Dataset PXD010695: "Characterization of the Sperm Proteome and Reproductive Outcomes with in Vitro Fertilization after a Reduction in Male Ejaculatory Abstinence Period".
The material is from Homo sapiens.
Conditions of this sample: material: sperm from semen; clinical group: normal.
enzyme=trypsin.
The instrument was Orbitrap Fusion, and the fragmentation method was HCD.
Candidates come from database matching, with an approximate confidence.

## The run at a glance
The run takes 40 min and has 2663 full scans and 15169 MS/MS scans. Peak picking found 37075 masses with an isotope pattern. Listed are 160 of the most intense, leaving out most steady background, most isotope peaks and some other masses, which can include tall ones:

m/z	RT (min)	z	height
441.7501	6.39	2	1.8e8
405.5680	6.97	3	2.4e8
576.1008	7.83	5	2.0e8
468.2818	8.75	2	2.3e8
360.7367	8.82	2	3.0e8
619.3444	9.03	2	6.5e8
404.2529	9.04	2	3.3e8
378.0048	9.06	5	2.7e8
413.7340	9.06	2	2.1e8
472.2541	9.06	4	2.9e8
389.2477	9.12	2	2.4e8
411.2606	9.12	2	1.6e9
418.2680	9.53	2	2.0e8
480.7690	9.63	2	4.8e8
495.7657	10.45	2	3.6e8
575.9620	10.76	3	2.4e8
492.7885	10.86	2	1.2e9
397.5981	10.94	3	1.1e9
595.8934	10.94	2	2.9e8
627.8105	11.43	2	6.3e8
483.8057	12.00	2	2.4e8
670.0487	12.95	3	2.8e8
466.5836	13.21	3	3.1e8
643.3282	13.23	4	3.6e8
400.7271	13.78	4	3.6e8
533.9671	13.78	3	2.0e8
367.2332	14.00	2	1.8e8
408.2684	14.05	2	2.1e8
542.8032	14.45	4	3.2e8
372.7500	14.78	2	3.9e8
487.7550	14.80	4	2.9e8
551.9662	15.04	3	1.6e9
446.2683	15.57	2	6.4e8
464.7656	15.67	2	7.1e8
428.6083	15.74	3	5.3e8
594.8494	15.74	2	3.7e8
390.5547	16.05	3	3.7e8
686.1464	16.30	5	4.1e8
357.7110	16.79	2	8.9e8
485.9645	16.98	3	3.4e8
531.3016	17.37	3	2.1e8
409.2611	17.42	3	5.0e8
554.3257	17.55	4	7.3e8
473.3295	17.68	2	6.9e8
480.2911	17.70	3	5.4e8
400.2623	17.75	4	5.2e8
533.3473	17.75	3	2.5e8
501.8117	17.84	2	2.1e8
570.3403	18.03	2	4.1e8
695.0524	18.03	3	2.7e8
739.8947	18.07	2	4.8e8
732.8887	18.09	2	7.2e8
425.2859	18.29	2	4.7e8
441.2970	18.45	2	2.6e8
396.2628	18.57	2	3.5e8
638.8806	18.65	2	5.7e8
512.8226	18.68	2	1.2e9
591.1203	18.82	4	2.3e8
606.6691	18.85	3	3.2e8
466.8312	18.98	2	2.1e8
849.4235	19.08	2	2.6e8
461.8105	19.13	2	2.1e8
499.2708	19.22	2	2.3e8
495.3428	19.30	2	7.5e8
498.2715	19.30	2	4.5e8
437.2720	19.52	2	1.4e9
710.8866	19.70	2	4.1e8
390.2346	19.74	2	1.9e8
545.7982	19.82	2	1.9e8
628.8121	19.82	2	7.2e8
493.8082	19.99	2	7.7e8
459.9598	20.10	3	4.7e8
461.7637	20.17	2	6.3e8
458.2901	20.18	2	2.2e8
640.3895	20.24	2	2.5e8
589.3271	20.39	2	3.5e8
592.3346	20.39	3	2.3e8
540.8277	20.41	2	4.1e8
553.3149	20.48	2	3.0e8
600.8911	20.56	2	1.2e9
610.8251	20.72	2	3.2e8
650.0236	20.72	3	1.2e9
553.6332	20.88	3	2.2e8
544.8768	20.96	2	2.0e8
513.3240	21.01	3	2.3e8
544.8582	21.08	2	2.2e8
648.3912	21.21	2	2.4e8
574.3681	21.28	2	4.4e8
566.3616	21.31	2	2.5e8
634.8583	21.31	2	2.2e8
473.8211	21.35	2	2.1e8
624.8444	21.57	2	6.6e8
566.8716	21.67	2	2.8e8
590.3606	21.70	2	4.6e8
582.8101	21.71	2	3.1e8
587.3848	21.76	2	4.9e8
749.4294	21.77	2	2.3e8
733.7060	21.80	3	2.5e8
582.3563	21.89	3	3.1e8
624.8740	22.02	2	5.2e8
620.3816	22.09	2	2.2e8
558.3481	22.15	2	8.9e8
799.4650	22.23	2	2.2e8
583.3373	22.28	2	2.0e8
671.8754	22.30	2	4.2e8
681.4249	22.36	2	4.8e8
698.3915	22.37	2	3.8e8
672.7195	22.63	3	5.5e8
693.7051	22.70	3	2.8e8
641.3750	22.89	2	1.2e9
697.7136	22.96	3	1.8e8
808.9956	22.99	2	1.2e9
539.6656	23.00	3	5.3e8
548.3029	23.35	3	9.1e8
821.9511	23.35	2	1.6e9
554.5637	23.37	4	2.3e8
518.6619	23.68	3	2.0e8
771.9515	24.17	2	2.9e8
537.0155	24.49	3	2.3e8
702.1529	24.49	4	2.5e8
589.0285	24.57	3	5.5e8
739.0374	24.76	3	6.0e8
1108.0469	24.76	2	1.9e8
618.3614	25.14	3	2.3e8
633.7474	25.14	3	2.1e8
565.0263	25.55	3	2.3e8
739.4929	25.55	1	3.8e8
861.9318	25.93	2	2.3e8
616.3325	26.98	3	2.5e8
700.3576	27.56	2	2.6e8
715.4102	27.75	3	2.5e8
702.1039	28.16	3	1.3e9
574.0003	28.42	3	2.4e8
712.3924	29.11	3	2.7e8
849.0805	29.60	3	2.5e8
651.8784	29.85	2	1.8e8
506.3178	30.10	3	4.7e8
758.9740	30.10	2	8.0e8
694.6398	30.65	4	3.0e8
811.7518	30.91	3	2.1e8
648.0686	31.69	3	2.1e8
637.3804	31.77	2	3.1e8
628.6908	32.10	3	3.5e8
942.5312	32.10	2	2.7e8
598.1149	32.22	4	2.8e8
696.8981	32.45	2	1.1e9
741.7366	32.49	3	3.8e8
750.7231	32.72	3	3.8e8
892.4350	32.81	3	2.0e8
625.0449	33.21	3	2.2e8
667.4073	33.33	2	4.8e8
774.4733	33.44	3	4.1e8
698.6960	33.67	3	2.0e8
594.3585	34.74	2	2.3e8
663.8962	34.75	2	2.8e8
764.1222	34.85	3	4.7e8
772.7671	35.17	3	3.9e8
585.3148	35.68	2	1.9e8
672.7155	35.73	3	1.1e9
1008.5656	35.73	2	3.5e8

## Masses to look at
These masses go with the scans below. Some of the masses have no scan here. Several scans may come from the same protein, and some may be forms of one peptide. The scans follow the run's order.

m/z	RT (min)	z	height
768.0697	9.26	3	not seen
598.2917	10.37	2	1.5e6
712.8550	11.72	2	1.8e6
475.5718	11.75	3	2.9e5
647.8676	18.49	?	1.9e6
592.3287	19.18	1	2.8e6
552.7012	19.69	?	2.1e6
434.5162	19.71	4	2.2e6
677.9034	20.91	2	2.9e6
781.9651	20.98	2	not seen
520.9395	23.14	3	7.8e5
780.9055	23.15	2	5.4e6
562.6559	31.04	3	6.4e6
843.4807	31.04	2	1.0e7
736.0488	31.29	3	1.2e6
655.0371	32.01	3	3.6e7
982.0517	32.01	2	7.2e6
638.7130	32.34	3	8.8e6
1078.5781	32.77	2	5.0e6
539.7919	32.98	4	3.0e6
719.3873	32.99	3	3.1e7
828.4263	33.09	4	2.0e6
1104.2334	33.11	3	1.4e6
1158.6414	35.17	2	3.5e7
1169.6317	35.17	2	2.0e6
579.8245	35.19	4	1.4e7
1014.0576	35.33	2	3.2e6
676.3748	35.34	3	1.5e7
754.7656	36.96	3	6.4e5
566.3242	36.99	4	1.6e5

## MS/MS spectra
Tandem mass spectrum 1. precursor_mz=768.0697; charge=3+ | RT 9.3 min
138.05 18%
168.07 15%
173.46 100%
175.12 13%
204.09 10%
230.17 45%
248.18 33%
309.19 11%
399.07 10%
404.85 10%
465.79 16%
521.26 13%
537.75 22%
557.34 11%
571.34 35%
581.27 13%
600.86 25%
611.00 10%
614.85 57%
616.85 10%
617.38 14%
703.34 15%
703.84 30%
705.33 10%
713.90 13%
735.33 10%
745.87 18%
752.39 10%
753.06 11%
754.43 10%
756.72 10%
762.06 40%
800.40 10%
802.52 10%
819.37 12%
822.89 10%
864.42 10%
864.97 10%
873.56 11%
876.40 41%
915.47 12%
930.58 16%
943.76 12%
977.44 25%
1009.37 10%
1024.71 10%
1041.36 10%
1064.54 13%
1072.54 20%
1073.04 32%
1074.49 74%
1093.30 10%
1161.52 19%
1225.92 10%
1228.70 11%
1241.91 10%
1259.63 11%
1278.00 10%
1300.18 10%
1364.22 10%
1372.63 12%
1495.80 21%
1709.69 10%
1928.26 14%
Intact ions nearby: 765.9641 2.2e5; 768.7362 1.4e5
Possible sequences:
1) (tmt)-K(tmt)QSAGPNSPTGGGGGGGSGGTR, 0.90
Source protein: Zinc finger SWIM domain-containing protein 8 (ZSWIM8, A7E2V4)
Explained peaks: {"y14+": 1074.49, "b8++": 614.85, "cleaved tag": 230.17, "y12+": 876.40, "precursor-H2O+++": 762.06, "b7++": 571.34, "y13+": 977.44, "y14++": 537.75, "y15+": 1161.52, "b5++": 465.79, "b5+": 930.58, "y1+": 175.12, "b10++": 713.90, "y15++": 581.27, "b21++": 1064.54, "y11+": 819.37, "y17+": 1372.63, "b8+": 1228.70, "b4+": 873.56, "y9+": 705.33, "b3+": 802.52}

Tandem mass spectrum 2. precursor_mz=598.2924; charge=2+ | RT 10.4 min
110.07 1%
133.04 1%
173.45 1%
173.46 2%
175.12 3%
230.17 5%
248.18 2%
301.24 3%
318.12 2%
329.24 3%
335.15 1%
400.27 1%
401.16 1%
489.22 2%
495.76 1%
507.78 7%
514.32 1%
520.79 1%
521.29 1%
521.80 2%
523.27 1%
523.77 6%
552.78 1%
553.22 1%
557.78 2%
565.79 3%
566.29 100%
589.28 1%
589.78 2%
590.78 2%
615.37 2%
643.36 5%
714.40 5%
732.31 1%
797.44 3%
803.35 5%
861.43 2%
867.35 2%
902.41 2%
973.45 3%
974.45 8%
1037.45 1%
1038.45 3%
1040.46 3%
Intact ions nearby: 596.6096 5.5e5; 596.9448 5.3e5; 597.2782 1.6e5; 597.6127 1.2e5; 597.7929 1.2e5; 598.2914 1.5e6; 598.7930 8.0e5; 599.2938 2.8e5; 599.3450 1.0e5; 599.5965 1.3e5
Possible sequences:
1) (tmt)-VANEAM(ox)C(cam)R, 0.99
Source protein: 5-oxoprolinase (OPLAH, O14841)
Explained peaks: {"precursor-CH4SO++": 566.29, "cleaved tag": 230.17, "b4+": 643.36, "y7-CH4SO+": 803.35, "b5+": 714.40, "b1+": 329.24, "y1+": 175.12, "a1+": 301.24, "b6-CH4SO+": 797.44, "y2-NH3+": 318.12, "y4-CH4SO+": 489.22, "y7+": 867.35, "precursor-NH3++": 589.78, "a4+": 615.37, "b6+": 861.43, "y6-CH4SO+": 732.31, "precursor-H2O++": 589.28, "y2+": 335.15, "b2+": 400.27, "y4+": 553.22, "Imm-C(cam)": 133.04, "b3+": 514.32}

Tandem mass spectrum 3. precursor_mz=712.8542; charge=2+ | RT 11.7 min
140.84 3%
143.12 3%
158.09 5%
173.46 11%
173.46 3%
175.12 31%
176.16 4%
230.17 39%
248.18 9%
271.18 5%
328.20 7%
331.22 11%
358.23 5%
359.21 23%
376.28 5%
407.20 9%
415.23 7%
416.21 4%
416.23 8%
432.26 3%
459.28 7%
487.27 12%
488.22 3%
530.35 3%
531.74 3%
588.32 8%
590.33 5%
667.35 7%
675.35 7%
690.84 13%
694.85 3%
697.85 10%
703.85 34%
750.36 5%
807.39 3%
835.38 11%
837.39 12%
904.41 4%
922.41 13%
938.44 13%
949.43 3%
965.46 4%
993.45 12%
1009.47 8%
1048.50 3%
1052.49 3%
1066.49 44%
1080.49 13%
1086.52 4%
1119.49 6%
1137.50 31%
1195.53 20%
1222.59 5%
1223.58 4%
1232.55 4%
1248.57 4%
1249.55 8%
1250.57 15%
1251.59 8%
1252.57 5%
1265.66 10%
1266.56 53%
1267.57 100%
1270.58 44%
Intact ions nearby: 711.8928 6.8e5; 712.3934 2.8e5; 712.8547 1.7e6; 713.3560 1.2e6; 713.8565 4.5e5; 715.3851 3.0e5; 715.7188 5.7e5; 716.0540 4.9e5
Possible sequences:
1) (tmt)-EGATSC(cam)SASGIR, 0.99
Source protein: Zinc finger SWIM domain-containing protein 8 (ZSWIM8, A7E2V4)
Explained peaks: {"y11+": 1066.49, "cleaved tag": 230.17, "precursor-H2O++": 703.85, "y1+": 175.12, "b10+": 1137.50, "b1+": 359.21, "y9+": 938.44, "b7+": 922.41, "b9+": 1080.49, "b3+": 487.27, "y8+": 837.39, "b8+": 993.45, "a1+": 331.22, "b6+": 835.38, "b4+": 588.32, "y10+": 1009.47, "b2+": 416.23, "y4-NH3+": 415.23, "y3-NH3+": 328.20, "b5+": 675.35, "a3+": 459.28, "b10-H2O+": 1119.49, "y1-NH3+": 158.09, "y2-NH3+": 271.18, "y7+": 750.36, "y6+": 590.33, "b7-H2O+": 904.41, "a8+": 965.46, "a6+": 807.39, "y4+": 432.26, "a9+": 1052.49}

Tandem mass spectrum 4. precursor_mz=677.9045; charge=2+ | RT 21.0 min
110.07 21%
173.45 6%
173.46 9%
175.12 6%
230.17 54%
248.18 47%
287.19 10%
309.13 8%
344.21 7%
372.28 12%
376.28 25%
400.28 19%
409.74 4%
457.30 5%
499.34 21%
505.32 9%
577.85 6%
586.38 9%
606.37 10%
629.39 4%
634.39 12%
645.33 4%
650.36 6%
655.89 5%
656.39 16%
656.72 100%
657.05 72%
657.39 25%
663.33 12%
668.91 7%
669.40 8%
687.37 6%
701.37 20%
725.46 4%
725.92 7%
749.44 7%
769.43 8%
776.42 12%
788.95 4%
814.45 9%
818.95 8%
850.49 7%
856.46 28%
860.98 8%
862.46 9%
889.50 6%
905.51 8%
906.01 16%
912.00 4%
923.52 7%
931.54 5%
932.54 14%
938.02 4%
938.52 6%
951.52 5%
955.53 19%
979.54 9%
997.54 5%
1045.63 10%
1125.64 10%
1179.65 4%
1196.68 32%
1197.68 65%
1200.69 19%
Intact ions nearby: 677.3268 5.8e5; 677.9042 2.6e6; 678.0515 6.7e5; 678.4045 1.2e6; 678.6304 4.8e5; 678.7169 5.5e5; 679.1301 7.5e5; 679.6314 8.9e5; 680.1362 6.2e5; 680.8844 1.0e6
Possible sequences:
1) (tmt)-GIVSYTEK(tmt), 0.99
Source protein: Prolyl endopeptidase-like (PREPL, Q4J6C6)
Explained peaks: {"cleaved tag": 230.17, "y5+": 856.46, "y1+": 376.28, "b3+": 499.34, "y6+": 955.53, "b2+": 400.28, "a2+": 372.28, "y3+": 606.37, "b1+": 287.19, "y2+": 505.32, "b4+": 586.38, "b7+": 979.54, "y4+": 769.43, "b6+": 850.49, "b5+": 749.44}

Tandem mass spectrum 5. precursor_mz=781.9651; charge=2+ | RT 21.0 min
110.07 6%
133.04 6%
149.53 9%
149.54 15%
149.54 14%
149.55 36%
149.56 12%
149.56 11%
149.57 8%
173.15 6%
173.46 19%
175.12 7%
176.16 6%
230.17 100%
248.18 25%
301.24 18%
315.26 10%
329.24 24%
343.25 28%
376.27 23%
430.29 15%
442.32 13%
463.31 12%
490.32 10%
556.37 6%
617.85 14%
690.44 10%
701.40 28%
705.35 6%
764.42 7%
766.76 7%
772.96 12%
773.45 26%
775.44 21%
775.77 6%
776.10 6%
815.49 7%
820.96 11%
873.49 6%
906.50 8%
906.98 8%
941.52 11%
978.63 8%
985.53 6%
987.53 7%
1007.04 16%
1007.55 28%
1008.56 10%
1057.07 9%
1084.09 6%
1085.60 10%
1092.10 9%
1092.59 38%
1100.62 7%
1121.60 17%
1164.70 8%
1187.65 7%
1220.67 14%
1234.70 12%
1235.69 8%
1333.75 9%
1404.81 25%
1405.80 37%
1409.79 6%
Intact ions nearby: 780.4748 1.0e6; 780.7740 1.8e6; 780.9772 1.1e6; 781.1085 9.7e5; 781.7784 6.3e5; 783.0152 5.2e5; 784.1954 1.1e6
Possible sequences:
1) (tmt)-LVNTSENLSK(tmt), 0.99
Source protein: Vesicle transport through interaction with t-SNAREs homolog 1B (VTI1B, Q9UEU0)
Explained peaks: {"cleaved tag": 230.17, "b1+": 343.25, "y7+": 1007.55, "precursor-NH3++": 773.45, "y1+": 376.27, "y8+": 1121.60, "y9+": 1220.67, "b2+": 442.32, "precursor-H2O++": 772.96, "y2+": 463.31, "a1+": 315.26, "y4+": 690.44, "y6+": 906.50, "b9+": 1187.65, "b8+": 1100.62, "b7+": 987.53, "b3+": 556.37, "b6+": 873.49}

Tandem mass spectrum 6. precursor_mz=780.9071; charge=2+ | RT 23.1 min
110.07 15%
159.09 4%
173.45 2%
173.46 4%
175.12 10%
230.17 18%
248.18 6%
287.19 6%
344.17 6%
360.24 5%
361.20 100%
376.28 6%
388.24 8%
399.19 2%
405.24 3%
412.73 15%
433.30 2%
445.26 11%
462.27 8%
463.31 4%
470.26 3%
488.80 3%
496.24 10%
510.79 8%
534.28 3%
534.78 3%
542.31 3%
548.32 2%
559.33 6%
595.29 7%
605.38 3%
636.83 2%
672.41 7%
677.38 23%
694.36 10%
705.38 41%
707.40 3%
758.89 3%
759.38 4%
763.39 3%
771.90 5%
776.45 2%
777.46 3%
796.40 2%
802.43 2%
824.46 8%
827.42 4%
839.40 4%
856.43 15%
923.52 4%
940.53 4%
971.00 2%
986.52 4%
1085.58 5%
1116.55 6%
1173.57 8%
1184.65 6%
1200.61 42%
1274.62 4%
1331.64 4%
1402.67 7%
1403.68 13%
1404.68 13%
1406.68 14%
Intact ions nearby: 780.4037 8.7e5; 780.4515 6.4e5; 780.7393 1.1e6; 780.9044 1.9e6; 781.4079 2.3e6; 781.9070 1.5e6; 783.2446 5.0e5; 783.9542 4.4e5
Possible sequences:
1) (tmt)-GTGPYPPSVDWR, 0.99
Source protein: Pro-cathepsin H (CTSH, P09668)
Explained peaks: {"y2+": 361.20, "b10+": 1200.61, "b5+": 705.38, "a5+": 677.38, "cleaved tag": 230.17, "y7+": 856.43, "b3+": 445.26, "y1+": 175.12, "internal PPSVD": 496.24, "b2+": 388.24, "y10+": 1173.57, "y2-NH3+": 344.17, "b1+": 287.19, "y9+": 1116.55, "precursor-H2O++": 771.90, "a2+": 360.24, "b9+": 1085.58, "y6+": 759.38, "Imm-W": 159.09, "y7-NH3+": 839.40, "y11+": 1274.62, "b8+": 986.52, "b4+": 542.31, "b6+": 802.43, "internal PSVD": 399.19}

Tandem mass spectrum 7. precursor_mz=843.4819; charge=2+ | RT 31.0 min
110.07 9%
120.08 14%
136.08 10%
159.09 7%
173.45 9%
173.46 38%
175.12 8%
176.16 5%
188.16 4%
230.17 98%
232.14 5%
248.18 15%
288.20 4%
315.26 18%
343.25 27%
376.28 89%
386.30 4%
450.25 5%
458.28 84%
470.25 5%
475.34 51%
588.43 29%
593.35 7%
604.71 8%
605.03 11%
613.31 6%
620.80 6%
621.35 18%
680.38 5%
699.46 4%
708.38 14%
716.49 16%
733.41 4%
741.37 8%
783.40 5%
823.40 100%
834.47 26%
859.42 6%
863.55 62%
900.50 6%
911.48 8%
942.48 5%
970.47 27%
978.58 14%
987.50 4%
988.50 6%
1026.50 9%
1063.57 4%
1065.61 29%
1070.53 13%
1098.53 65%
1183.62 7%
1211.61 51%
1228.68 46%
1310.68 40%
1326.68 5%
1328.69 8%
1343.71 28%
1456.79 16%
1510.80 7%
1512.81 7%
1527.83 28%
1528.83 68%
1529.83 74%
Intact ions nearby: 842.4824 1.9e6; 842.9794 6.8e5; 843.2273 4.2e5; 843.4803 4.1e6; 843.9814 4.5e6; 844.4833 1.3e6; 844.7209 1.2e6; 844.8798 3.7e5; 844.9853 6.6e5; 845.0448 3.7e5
Possible sequences:
1) (tmt)-LDYSDFQIVK(tmt), 0.99
Source protein: Acylphosphatase-1 (ACYP1, P07311)
Explained peaks: {"b5+": 823.40, "cleaved tag": 230.17, "y1+": 376.28, "b2+": 458.28, "b7+": 1098.53, "y5+": 863.55, "y2+": 475.34, "b8+": 1211.61, "y8+": 1228.68, "b9+": 1310.68, "y7+": 1065.61, "y3+": 588.43, "y9+": 1343.71, "b1+": 343.25, "b6+": 970.47, "precursor-H2O++": 834.47, "b3+": 621.35, "a1+": 315.26, "y4+": 716.49, "y6+": 978.58, "b4+": 708.38, "Imm-F": 120.08, "a7+": 1070.53, "Imm-Y": 136.08, "a3+": 593.35, "a8+": 1183.62, "a6+": 942.48, "y9-NH3+": 1326.68, "a4+": 680.38, "y4-NH3+": 699.46}

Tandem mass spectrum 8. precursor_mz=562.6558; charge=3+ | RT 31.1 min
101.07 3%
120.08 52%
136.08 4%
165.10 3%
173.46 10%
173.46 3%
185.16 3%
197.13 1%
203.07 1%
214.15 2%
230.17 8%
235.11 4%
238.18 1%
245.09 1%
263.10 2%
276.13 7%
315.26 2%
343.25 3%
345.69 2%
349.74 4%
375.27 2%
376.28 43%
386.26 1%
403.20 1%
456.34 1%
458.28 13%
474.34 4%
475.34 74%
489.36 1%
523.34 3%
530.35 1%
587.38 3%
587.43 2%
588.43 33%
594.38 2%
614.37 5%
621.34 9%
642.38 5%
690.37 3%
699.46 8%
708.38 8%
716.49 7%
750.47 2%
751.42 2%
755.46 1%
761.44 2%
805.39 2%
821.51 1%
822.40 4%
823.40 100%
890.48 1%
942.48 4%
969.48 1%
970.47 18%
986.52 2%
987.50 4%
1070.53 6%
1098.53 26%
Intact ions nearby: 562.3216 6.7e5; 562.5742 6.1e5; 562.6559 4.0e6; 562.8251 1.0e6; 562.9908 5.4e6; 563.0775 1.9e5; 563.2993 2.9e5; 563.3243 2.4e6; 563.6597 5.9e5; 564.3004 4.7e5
Same neutral mass as scan 7, at another charge and at about the same time. Recurring here: that scan's b4+, b5+, b6+, b7+, y1+, y2+, y3+ and y4+.
Possible sequences:
1) (tmt)-LDYSDFQIVK(tmt), 0.99
Source protein: Acylphosphatase-1 (ACYP1, P07311)
Explained peaks: {"b5+": 823.40, "y2+": 475.34, "Imm-F": 120.08, "y1+": 376.28, "y3+": 588.43, "b7+": 1098.53, "b6+": 970.47, "b2+": 458.28, "b3+": 621.34, "y4-NH3+": 699.46, "b4+": 708.38, "cleaved tag": 230.17, "y4+": 716.49, "internal FQ": 276.13, "a7+": 1070.53, "a6+": 942.48, "Imm-Y": 136.08, "internal DF-CO": 235.11, "b4-H2O+": 690.37, "Imm-Q": 101.07, "b1+": 343.25, "b5-H2O+": 805.39, "internal DF": 263.10, "a1+": 315.26, "y2++": 238.18, "internal SD": 203.07}
Looks chimeric with: (tmt)-VQGGALEDSQLVAGVAFK(tmt) (4+, m/z 562.57): y2+ 523.34, y3+ 594.38, b5+ 642.38, y5+ 750.47, b6+ 755.46, y6+ 821.51

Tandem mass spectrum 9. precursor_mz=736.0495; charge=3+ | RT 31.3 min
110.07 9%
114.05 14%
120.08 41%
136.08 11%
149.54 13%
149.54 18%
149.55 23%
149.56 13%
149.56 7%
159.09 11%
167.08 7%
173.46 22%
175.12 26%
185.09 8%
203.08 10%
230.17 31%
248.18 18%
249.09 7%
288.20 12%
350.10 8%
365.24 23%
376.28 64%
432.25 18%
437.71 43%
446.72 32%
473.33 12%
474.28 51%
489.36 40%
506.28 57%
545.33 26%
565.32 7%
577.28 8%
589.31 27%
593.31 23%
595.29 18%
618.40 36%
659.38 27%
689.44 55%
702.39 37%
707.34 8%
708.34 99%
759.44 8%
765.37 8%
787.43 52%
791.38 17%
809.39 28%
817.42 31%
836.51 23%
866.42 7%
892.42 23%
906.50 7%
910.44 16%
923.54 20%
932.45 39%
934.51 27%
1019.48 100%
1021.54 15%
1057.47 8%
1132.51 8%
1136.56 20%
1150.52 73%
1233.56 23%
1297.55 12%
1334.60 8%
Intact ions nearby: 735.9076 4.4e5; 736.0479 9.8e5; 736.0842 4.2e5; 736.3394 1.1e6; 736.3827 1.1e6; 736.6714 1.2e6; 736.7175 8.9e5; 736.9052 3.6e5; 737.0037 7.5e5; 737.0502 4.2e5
Possible sequences:
1) (tmt)-MALNQFSDM(ox)SFAEIK(tmt), 0.99
Source protein: Pro-cathepsin H (CTSH, P09668)
Explained peaks: {"y1+": 376.28, "y4+": 689.44, "b5+": 787.43, "Imm-F": 120.08, "y2+": 489.36, "y3+": 618.40, "cleaved tag": 230.17, "b4+": 659.38, "b6+": 934.51, "b3+": 545.33, "y5+": 836.51, "b8+": 1136.56, "y6+": 923.54, "b2+": 432.25, "b7+": 1021.54, "a5+": 759.44, "internal SDM(ox)": 350.10, "a6+": 906.50}

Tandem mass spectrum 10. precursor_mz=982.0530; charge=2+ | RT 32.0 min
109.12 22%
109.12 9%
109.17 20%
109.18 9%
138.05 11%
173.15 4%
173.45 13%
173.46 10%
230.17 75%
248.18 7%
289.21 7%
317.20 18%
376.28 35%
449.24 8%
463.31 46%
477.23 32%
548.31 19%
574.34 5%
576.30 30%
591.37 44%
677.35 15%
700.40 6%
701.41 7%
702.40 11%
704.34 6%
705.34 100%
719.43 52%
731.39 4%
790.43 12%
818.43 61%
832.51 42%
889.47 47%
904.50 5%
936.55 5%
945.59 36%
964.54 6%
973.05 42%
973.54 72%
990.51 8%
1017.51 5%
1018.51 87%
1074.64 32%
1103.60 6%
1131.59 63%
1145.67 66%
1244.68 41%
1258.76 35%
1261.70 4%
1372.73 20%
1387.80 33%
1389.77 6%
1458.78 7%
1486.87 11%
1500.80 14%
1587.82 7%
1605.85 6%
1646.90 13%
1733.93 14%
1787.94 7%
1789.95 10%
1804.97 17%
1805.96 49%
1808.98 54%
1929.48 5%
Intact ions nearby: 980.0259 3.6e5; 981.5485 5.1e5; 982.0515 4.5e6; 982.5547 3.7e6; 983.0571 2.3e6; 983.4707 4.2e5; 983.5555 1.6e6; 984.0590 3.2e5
Possible sequences:
1) (tmt)-SC(cam)VEIAELLQQSK(tmt), 0.99
Source protein: Proteasome activator complex subunit 4 (PSME4, Q14997)
Explained peaks: {"b4+": 705.34, "b7+": 1018.51, "cleaved tag": 230.17, "precursor-NH3++": 973.54, "y8+": 1145.67, "b8+": 1131.59, "b5+": 818.43, "y4+": 719.43, "b6+": 889.47, "y2+": 463.31, "y3+": 591.37, "y5+": 832.51, "precursor-H2O++": 973.05, "b9+": 1244.68, "y6+": 945.59, "y1+": 376.28, "y9+": 1258.76, "y10+": 1387.80, "y7+": 1074.64, "b2+": 477.23, "b3+": 576.30, "b10+": 1372.73, "a3+": 548.31, "b1+": 317.20, "a4+": 677.35, "b11+": 1500.80, "y12+": 1646.90, "a5+": 790.43, "y11+": 1486.87, "y4-NH3+": 702.40, "a7+": 990.51, "a2+": 449.24, "a1+": 289.21, "b12+": 1587.82, "y4-H2O+": 701.41, "a8+": 1103.60, "y3-NH3+": 574.34}

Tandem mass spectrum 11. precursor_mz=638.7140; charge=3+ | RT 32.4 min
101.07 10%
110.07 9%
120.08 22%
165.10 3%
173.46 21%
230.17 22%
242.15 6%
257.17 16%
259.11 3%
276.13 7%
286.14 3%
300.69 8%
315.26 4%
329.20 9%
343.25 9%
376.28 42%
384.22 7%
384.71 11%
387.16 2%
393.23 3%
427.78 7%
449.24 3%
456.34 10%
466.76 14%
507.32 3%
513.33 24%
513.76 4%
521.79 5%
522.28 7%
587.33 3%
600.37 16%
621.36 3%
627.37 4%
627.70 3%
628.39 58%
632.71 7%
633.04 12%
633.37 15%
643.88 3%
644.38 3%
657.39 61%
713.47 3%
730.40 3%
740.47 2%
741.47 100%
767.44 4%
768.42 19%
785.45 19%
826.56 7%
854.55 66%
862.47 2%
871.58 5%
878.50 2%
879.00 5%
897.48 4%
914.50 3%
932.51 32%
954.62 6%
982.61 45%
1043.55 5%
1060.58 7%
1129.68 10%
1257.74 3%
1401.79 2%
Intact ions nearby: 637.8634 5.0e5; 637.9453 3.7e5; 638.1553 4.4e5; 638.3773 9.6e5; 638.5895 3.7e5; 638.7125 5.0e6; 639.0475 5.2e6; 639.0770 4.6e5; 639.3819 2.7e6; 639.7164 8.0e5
Possible sequences:
1) (tmt)-IIGDLLQFQGSHK(tmt), 0.99
Source protein: Proteasome activator complex subunit 4 (PSME4, Q14997)
Explained peaks: {"b5+": 741.47, "b6+": 854.55, "y4+": 657.39, "b4+": 628.39, "b7+": 982.61, "y1+": 376.28, "y6+": 932.51, "y2+": 513.33, "cleaved tag": 230.17, "Imm-F": 120.08, "y5+": 785.45, "y5-NH3+": 768.42, "y2++": 257.17, "y3+": 600.37, "precursor-NH3+++ isotope": 633.37, "y6++": 466.76, "precursor-NH3+++": 633.04, "y5-NH3++": 384.71, "b8+": 1129.68, "Imm-Q": 101.07, "b2+": 456.34, "y4++": 329.20, "b1+": 343.25, "Imm-H": 110.07, "y3++": 300.69, "y5-H2O++": 384.22, "precursor-H2O+++": 632.71, "a6+": 826.56, "y7-NH3++": 522.28, "y7+": 1060.58, "internal QF": 276.13, "internal LQ": 242.15, "a7+": 954.62, "y7-H2O++": 521.79, "y7-NH3+": 1043.55, "y5-H2O+": 767.44, "a1+": 315.26, "a5+": 713.47, "b9+": 1257.74, "y8++": 587.33, "y6-H2O+": 914.50, "y5++": 393.23, "y9++ isotope": 644.38, "internal IGD": 286.14, "y9++": 643.88, "b11+": 1401.79}

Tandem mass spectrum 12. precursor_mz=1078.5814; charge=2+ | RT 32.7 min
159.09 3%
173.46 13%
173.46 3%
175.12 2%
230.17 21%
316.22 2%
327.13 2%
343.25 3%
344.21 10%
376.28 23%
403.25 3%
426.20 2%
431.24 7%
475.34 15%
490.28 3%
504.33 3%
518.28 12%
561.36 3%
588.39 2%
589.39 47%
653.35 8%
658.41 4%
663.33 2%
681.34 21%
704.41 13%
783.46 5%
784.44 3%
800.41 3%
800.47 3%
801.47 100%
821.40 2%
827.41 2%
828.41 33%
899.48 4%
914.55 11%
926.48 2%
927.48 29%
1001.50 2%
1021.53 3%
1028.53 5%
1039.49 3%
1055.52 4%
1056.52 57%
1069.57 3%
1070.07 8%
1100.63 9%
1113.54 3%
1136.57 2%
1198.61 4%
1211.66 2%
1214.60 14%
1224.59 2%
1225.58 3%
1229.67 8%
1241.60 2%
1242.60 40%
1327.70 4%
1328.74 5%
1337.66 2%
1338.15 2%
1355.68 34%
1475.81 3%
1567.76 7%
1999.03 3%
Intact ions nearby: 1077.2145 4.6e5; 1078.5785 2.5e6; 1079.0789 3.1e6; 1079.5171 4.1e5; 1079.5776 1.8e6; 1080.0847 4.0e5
Possible sequences:
1) (tmt)-NSSYFVEWIPN(deam)NVK(tmt), 0.99
Source protein: Tubulin beta-4B chain (TUBB4B, P68371) (or a close relative)
Explained peaks: {"y5+": 801.47, "b7+": 1056.52, "y3+": 589.39, "b8+": 1242.60, "b9+": 1355.68, "b5+": 828.41, "b6+": 927.48, "y1+": 376.28, "cleaved tag": 230.17, "b4+": 681.34, "y2+": 475.34, "a8+": 1214.60, "y4+": 704.41, "b3+": 518.28, "y6+": 914.55, "b1+": 344.21, "y7+": 1100.63, "y8+": 1229.67, "precursor-NH3++": 1070.07, "a4+": 653.35, "b2+": 431.24, "b11+": 1567.76, "a7+": 1028.53, "y9+": 1328.74, "a6+": 899.48, "a5+": 800.41, "precursor-H2O++": 1069.57, "y10+": 1475.81, "y5-NH3+": 784.44, "a2+": 403.25, "Imm-W": 159.09, "b8-NH3+": 1225.58, "a3+": 490.28, "b7-NH3+": 1039.49, "b4-H2O+": 663.33, "internal PN(deam)NV": 426.20, "b9-H2O+": 1337.66, "internal PN(deam)N": 327.13, "b8-H2O+": 1224.59, "y8-H2O+": 1211.66, "a1+": 316.22}

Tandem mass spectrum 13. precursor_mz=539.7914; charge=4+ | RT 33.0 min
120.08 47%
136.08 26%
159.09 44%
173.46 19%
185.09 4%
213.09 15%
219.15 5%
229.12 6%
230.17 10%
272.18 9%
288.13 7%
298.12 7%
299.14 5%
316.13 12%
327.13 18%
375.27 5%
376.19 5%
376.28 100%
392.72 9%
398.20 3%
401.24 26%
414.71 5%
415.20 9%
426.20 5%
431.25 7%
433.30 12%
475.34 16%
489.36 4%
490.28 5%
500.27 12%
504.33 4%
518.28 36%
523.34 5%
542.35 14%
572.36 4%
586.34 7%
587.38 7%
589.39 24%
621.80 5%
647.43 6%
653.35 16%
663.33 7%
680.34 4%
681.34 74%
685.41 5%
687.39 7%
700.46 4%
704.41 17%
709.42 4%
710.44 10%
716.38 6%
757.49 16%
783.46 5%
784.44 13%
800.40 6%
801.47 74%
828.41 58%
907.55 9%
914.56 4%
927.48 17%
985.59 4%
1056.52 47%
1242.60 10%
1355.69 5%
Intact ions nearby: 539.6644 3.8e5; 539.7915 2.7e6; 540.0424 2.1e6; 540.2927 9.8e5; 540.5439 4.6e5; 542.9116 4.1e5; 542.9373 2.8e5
The same neutral mass as scan 12, in a different charge state and at about the same time. Shared peaks include that scan's b8+, b9+, y1+, y2+, y3+, y4+, y5+ and y6+.
Possible sequences:
1) (tmt)-NSSYFVEWIPN(deam)NVK(tmt), 0.98
Source protein: Tubulin beta-4B chain (TUBB4B, P68371) (or a close relative)
Explained peaks: {"y1+": 376.28, "y5+": 801.47, "b4+": 681.34, "b5+": 828.41, "Imm-F": 120.08, "b7+": 1056.52, "Imm-W": 159.09, "b3+": 518.28, "y5++": 401.24, "Imm-Y": 136.08, "y3+": 589.39, "internal PN(deam)N": 327.13, "y4+": 704.41, "b6+": 927.48, "a4+": 653.35, "y2+": 475.34, "internal PN(deam)": 213.09, "y5-NH3+": 784.44, "internal EW": 316.13, "b3-H2O+": 500.27, "cleaved tag": 230.17, "b8+": 1242.60, "internal VEW": 415.20, "y5-NH3++": 392.72, "b2+": 431.25, "internal EW-CO": 288.13, "b4-H2O+": 663.33, "y4-NH3+": 687.39, "internal EW-H2O": 298.12, "internal VE": 229.12, "a3+": 490.28, "internal FVE": 376.19, "b9+": 1355.69, "internal PN(deam)NV": 426.20, "internal PN(deam)-CO": 185.09, "y3-NH3+": 572.36, "y6+": 914.56}

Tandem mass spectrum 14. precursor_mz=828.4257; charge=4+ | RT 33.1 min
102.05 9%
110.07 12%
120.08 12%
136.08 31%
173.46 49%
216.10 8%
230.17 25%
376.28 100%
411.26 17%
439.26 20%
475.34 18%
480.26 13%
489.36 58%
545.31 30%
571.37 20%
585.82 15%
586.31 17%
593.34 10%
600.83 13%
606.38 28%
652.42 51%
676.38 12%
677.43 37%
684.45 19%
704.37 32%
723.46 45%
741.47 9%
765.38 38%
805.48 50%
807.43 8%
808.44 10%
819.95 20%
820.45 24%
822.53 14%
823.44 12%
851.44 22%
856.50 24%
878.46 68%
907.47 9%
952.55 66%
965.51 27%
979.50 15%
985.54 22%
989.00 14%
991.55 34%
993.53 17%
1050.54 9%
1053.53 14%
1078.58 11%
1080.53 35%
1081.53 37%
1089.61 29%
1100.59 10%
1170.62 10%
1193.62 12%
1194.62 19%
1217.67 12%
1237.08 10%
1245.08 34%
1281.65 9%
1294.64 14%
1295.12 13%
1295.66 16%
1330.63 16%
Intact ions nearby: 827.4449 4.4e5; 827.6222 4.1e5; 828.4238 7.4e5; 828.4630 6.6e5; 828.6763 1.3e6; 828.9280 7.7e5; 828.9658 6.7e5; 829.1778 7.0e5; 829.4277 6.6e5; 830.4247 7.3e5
Possible sequences:
1) (tmt)-YWGEIISQQYNFDRDNTEVAYLK(tmt), 0.99
Source protein: Insulin-degrading enzyme (IDE, P14735)
Explained peaks: {"y1+": 376.28, "b5+": 878.46, "y2+": 489.36, "y3+": 652.42, "y4+": 723.46, "b4+": 765.38, "b6+": 991.55, "b18++": 1245.08, "Imm-Y": 136.08, "cleaved tag": 230.17, "y14++": 989.00, "y5+": 822.53, "Imm-F": 120.08, "b7+": 1078.58, "Imm-E": 102.05, "y13++": 907.47}

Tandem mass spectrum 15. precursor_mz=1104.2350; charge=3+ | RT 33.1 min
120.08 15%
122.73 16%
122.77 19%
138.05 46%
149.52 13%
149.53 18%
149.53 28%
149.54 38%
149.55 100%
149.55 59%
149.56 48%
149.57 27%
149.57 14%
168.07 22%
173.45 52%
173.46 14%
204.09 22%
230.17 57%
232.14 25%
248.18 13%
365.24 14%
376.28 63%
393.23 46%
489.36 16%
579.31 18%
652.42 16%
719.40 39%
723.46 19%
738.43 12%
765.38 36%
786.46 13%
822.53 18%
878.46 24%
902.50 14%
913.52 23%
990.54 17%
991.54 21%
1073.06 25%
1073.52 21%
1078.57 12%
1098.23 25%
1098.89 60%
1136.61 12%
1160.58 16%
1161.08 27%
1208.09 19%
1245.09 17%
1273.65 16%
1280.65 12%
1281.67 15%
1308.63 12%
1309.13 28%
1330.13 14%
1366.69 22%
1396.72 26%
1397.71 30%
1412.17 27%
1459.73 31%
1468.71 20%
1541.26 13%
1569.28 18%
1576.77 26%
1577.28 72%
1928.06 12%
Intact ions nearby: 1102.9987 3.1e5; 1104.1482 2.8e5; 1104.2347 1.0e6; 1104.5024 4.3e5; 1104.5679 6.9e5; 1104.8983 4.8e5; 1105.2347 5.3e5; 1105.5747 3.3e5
The same neutral mass as scan 14, at another charge and at about the same time. Recurring here: that scan's b6+, b7+, b18++, y1+, y2+, y3+, y4+ and y5+.
Possible sequences:
1) (tmt)-YWGEIISQQYNFDRDNTEVAYLK(tmt), 0.99
Source protein: Insulin-degrading enzyme (IDE, P14735)
Explained peaks: {"y1+": 376.28, "cleaved tag": 230.17, "b1+": 393.23, "y10++": 719.40, "b4+": 765.38, "y22++": 1459.73, "y17++ isotope": 1161.08, "precursor-H2O+++": 1098.23, "b5+": 878.46, "y21++": 1366.69, "b6+": 991.54, "y4+": 723.46, "y5+": 822.53, "b2+": 579.31, "b18++": 1245.09, "y19++": 1273.65, "y17++": 1160.58, "y2+": 489.36, "y3+": 652.42, "Imm-F": 120.08, "b20++": 1330.13, "a1+": 365.24, "b7+": 1078.57}

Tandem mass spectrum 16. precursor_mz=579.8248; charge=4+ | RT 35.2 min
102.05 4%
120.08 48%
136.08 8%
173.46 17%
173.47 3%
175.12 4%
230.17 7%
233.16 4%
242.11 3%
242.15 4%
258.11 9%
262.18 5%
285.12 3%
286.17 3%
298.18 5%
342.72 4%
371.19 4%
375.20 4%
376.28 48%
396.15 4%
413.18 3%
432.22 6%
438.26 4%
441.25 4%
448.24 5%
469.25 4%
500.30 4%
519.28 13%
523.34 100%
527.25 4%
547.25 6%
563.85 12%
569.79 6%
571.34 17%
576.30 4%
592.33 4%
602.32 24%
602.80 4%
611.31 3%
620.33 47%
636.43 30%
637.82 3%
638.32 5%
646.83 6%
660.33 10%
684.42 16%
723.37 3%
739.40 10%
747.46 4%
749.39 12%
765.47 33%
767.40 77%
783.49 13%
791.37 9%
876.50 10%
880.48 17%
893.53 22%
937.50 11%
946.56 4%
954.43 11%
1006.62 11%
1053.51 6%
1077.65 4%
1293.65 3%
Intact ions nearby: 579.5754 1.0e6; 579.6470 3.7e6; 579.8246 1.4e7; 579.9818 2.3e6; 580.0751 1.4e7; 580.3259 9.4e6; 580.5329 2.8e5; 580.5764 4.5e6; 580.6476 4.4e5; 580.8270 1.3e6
Possible sequences:
1) (tmt)-MSATFIGNSTAIQELFK(tmt), 0.85
2) (tmt)-M(ox)AATFIGNSTAIQELFK(tmt), 0.10
Source protein: Tubulin beta-4B chain (TUBB4B, P68371) (or a close relative)
Explained peaks, taking the likeliest candidate: {"y2+": 523.34, "b5+": 767.40, "Imm-F": 120.08, "y1+": 376.28, "b4+": 620.33, "y4+": 765.47, "y3+": 636.43, "b4-H2O+": 602.32, "y5+": 893.53, "b6+": 880.48, "b3+": 519.28, "b5-H2O+": 749.39, "b7+": 937.50, "y6+": 1006.62, "y5-NH3+": 876.50, "a5+": 739.40, "internal QE": 258.11, "cleaved tag": 230.17, "y2++": 262.18, "b2+": 448.24, "internal IQ": 242.15, "y4-H2O+": 747.46, "internal IQE": 371.19, "a4+": 592.33, "Imm-E": 102.05, "y7+": 1077.65, "y5-H2O++": 438.26, "b11-NH3+": 1293.65, "internal TAI": 286.17}

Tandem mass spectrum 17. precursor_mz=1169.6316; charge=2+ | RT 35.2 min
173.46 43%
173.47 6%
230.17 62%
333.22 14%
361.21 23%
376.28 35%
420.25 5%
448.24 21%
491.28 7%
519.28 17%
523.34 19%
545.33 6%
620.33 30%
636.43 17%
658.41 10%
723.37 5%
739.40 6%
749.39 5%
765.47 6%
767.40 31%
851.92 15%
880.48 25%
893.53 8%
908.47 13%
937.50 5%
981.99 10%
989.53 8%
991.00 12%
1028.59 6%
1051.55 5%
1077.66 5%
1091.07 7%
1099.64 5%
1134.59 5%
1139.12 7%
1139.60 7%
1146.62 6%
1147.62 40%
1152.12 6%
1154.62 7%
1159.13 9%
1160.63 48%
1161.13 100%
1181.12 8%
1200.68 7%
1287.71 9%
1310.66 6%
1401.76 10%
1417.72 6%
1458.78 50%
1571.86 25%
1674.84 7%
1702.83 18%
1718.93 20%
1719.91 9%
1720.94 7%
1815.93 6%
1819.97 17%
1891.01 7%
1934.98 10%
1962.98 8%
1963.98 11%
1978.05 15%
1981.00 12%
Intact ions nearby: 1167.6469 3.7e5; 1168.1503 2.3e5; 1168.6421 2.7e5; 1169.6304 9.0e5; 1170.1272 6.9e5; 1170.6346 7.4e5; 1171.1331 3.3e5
Possible sequences: unassigned

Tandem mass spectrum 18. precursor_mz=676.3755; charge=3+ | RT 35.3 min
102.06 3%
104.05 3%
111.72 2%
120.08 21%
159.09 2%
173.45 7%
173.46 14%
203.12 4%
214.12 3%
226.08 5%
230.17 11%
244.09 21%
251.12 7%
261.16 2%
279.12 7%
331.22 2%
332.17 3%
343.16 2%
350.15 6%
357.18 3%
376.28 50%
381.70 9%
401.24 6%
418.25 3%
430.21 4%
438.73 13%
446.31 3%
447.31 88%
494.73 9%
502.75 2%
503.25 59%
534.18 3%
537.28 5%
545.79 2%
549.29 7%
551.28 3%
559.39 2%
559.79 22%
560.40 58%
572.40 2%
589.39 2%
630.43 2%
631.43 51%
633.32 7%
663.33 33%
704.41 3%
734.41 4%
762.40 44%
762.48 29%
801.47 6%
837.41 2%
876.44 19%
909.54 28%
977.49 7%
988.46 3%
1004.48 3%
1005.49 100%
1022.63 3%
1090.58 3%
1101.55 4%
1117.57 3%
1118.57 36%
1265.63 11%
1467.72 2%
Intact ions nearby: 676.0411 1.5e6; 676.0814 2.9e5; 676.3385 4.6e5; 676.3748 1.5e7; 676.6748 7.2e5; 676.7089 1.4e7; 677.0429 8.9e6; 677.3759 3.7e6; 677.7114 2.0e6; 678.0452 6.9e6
Possible sequences:
1) (tmt)-TSMNVNEIFMAIAK(tmt), 0.85
2) (tmt)-TAM(ox)NVNEIFMAIAK(tmt), 0.10
Source protein: Ras-related protein Rab-5A (RAB5A, P20339)
Explained peaks, taking the likeliest candidate: {"b7+": 1005.49, "y2+": 447.31, "y3+": 560.40, "y4+": 631.43, "y1+": 376.28, "b5+": 762.40, "b8+": 1118.57, "b4+": 663.33, "y5+": 762.48, "y6+": 909.54, "Imm-F": 120.08, "internal NE": 244.09, "b6+": 876.44, "b9+": 1265.63, "cleaved tag": 230.17, "internal FM-CO": 251.12, "internal FM": 279.12, "a7+": 977.49, "b3+": 549.29, "internal FMA": 350.15, "internal NE-H2O": 226.08, "a5+": 734.41, "b8-NH3+": 1101.55, "Imm-E": 102.06, "internal NV": 214.12, "Imm-M": 104.05, "b2+": 418.25, "b7-NH3+": 988.46, "a8+": 1090.58, "y7+": 1022.63, "internal NEI": 357.18, "internal VNE": 343.16, "b11+": 1467.72, "internal IF": 261.16, "b1+": 331.22}

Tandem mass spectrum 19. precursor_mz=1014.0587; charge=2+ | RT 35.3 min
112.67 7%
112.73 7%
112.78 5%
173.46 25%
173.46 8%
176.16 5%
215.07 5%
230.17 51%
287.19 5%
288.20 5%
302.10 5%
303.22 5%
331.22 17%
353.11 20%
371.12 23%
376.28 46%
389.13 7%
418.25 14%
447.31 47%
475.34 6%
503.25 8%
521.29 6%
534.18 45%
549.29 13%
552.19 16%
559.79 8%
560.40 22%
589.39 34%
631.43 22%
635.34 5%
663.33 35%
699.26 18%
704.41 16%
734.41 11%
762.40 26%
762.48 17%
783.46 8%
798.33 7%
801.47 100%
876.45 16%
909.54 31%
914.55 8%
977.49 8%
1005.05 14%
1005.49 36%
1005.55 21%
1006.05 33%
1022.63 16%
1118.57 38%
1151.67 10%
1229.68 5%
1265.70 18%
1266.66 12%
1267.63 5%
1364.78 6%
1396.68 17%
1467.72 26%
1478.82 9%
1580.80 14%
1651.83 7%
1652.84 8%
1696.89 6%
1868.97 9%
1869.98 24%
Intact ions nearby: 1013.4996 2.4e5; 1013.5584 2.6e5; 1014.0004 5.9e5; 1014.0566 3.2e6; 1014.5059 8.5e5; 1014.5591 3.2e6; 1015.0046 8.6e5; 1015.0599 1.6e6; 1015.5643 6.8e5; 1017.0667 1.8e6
The same neutral mass as scan 18, in a different charge state and at about the same time. Shared peaks include that scan's b11+, y1+, y2+, y3+, y4+, y5+, y6+ and y7+.
Possible sequences:
1) (tmt)-TSMNVNEIFMAIAK(tmt), 0.95
Source protein: Ras-related protein Rab-5A (RAB5A, P20339)
Explained peaks: {"cleaved tag": 230.17, "y2+": 447.31, "y1+": 376.28, "b8+": 1118.57, "b7+": 1005.49, "b4+": 663.33, "precursor-NH3++ isotope": 1006.05, "y6+": 909.54, "b5+": 762.40, "b11+": 1467.72, "y3+": 560.40, "y4+": 631.43, "precursor-NH3++": 1005.55, "b10+": 1396.68, "y5+": 762.48, "b1+": 331.22, "b6+": 876.45, "y7+": 1022.63, "precursor-H2O++": 1005.05, "b12+": 1580.80, "b2+": 418.25, "b3+": 549.29, "a5+": 734.41, "y8+": 1151.67, "y11+": 1478.82, "b13+ isotope": 1652.84, "a7+": 977.49, "b13+": 1651.83, "y13+": 1696.89, "y10+": 1364.78, "a3+": 521.29, "a4+": 635.34, "a1+": 303.22}

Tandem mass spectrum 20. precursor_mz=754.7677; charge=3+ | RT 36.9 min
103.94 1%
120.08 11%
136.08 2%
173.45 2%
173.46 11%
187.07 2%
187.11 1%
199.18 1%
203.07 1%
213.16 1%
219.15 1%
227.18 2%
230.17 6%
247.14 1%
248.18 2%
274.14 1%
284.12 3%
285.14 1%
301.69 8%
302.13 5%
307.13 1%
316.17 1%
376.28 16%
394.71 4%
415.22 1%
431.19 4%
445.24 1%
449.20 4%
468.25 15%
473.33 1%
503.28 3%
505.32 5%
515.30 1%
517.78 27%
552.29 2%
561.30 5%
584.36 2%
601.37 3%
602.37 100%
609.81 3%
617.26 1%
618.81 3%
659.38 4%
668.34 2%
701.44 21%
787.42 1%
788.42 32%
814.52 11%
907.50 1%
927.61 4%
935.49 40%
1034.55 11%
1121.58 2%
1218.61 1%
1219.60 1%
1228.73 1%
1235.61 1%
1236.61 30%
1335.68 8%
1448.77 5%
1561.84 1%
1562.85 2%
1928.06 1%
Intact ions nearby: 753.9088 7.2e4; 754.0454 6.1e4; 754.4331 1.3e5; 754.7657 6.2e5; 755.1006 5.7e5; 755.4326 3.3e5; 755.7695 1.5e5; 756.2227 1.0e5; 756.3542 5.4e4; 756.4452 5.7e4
Possible sequences:
1) (tmt)-C(cam)LVGEFVSDVLLVPEK(tmt), 0.99
Source protein: Amyloid beta precursor like protein 2 (APLP2, Q06481)
Explained peaks: {"y3+": 602.37, "b6+": 935.49, "b5+": 788.42, "b9+": 1236.61, "y4+": 701.44, "y1+": 376.28, "b7+": 1034.55, "y5+": 814.52, "Imm-F": 120.08, "y3++": 301.69, "b10+": 1335.68, "cleaved tag": 230.17, "y2+": 505.32, "b11+": 1448.77, "internal VSD": 302.13, "y6+": 927.61, "b4+": 659.38, "internal FVSD": 449.20, "b2+": 503.28, "internal VSD-H2O": 284.12, "internal LL": 227.18, "b8+": 1121.58, "y3-H2O+": 584.36, "b12+ isotope": 1562.85, "internal GE": 187.07, "internal SDVL": 415.22, "internal VS": 187.11, "internal LV": 213.16, "internal LL-CO": 199.18, "b12+": 1561.84, "internal SD": 203.07, "a6+": 907.50, "internal FV-CO": 219.15, "internal FV": 247.14, "b9-H2O+": 1218.61, "y9+": 1228.73}

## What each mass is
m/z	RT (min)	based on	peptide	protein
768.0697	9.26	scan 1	(tmt)-K(tmt)QSAGPNSPTGGGGGGGSGGTR	ZSWIM8
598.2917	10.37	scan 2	(tmt)-VANEAM(ox)C(cam)R	OPLAH
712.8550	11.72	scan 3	(tmt)-EGATSC(cam)SASGIR	ZSWIM8
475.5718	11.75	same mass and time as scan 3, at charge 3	(tmt)-EGATSC(cam)SASGIR	ZSWIM8
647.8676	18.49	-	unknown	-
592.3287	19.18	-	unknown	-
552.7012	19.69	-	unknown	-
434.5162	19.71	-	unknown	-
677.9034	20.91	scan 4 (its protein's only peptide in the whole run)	(tmt)-GIVSYTEK(tmt)	PREPL (rests on one peptide)
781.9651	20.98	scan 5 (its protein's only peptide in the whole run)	(tmt)-LVNTSENLSK(tmt)	VTI1B (rests on one peptide)
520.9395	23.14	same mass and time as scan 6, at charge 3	(tmt)-GTGPYPPSVDWR	CTSH
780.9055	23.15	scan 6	(tmt)-GTGPYPPSVDWR	CTSH
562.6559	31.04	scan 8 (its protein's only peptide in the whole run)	(tmt)-LDYSDFQIVK(tmt)	ACYP1 (rests on one peptide)
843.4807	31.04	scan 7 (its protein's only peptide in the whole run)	(tmt)-LDYSDFQIVK(tmt)	ACYP1 (rests on one peptide)
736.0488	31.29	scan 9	(tmt)-MALNQFSDM(ox)SFAEIK(tmt)	CTSH
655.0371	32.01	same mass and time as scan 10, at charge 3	(tmt)-SC(cam)VEIAELLQQSK(tmt)	PSME4
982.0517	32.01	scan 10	(tmt)-SC(cam)VEIAELLQQSK(tmt)	PSME4
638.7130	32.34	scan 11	(tmt)-IIGDLLQFQGSHK(tmt)	PSME4
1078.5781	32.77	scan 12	(tmt)-NSSYFVEWIPN(deam)NVK(tmt)	TUBB4B (or a close relative)
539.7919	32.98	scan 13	(tmt)-NSSYFVEWIPN(deam)NVK(tmt)	TUBB4B (or a close relative)
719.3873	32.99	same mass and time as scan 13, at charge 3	(tmt)-NSSYFVEWIPN(deam)NVK(tmt)	TUBB4B (or a close relative)
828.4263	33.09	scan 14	(tmt)-YWGEIISQQYNFDRDNTEVAYLK(tmt)	IDE
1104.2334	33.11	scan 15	(tmt)-YWGEIISQQYNFDRDNTEVAYLK(tmt)	IDE
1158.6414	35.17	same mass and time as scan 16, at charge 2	(tmt)-MSATFIGNSTAIQELFK(tmt)	TUBB4B (or a close relative)
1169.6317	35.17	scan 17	unknown	-
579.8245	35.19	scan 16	(tmt)-MSATFIGNSTAIQELFK(tmt)	TUBB4B (or a close relative)
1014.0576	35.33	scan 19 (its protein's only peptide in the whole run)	(tmt)-TSMNVNEIFMAIAK(tmt)	RAB5A (rests on one peptide)
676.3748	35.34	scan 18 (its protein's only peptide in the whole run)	(tmt)-TSMNVNEIFMAIAK(tmt)	RAB5A (rests on one peptide)
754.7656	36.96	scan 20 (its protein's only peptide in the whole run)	(tmt)-C(cam)LVGEFVSDVLLVPEK(tmt)	APLP2 (rests on one peptide)
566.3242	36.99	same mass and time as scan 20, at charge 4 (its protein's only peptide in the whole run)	(tmt)-C(cam)LVGEFVSDVLLVPEK(tmt)	APLP2 (rests on one peptide)

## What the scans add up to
- Scans 1 and 3: 2 peptides of Zinc finger SWIM domain-containing protein 8 (ZSWIM8, A7E2V4). These scans cover residues 46-67 and 1436-1447 of its 1837 residues.
- Scans 6 and 9: 2 peptides of Pro-cathepsin H (CTSH, P09668). These scans cover residues 77-91 and 112-123 of its 335 residues.
- Scans 10 and 11: 2 peptides of Proteasome activator complex subunit 4 (PSME4, Q14997). These scans cover residues 896-908 and 1099-1111 of its 1843 residues.
- Scans 12, 13 and 16: 2 peptides of Tubulin beta-4B chain (TUBB4B, P68371). These scans cover residues 337-350 and 363-379 of its 445 residues. Each could also come from a close relative.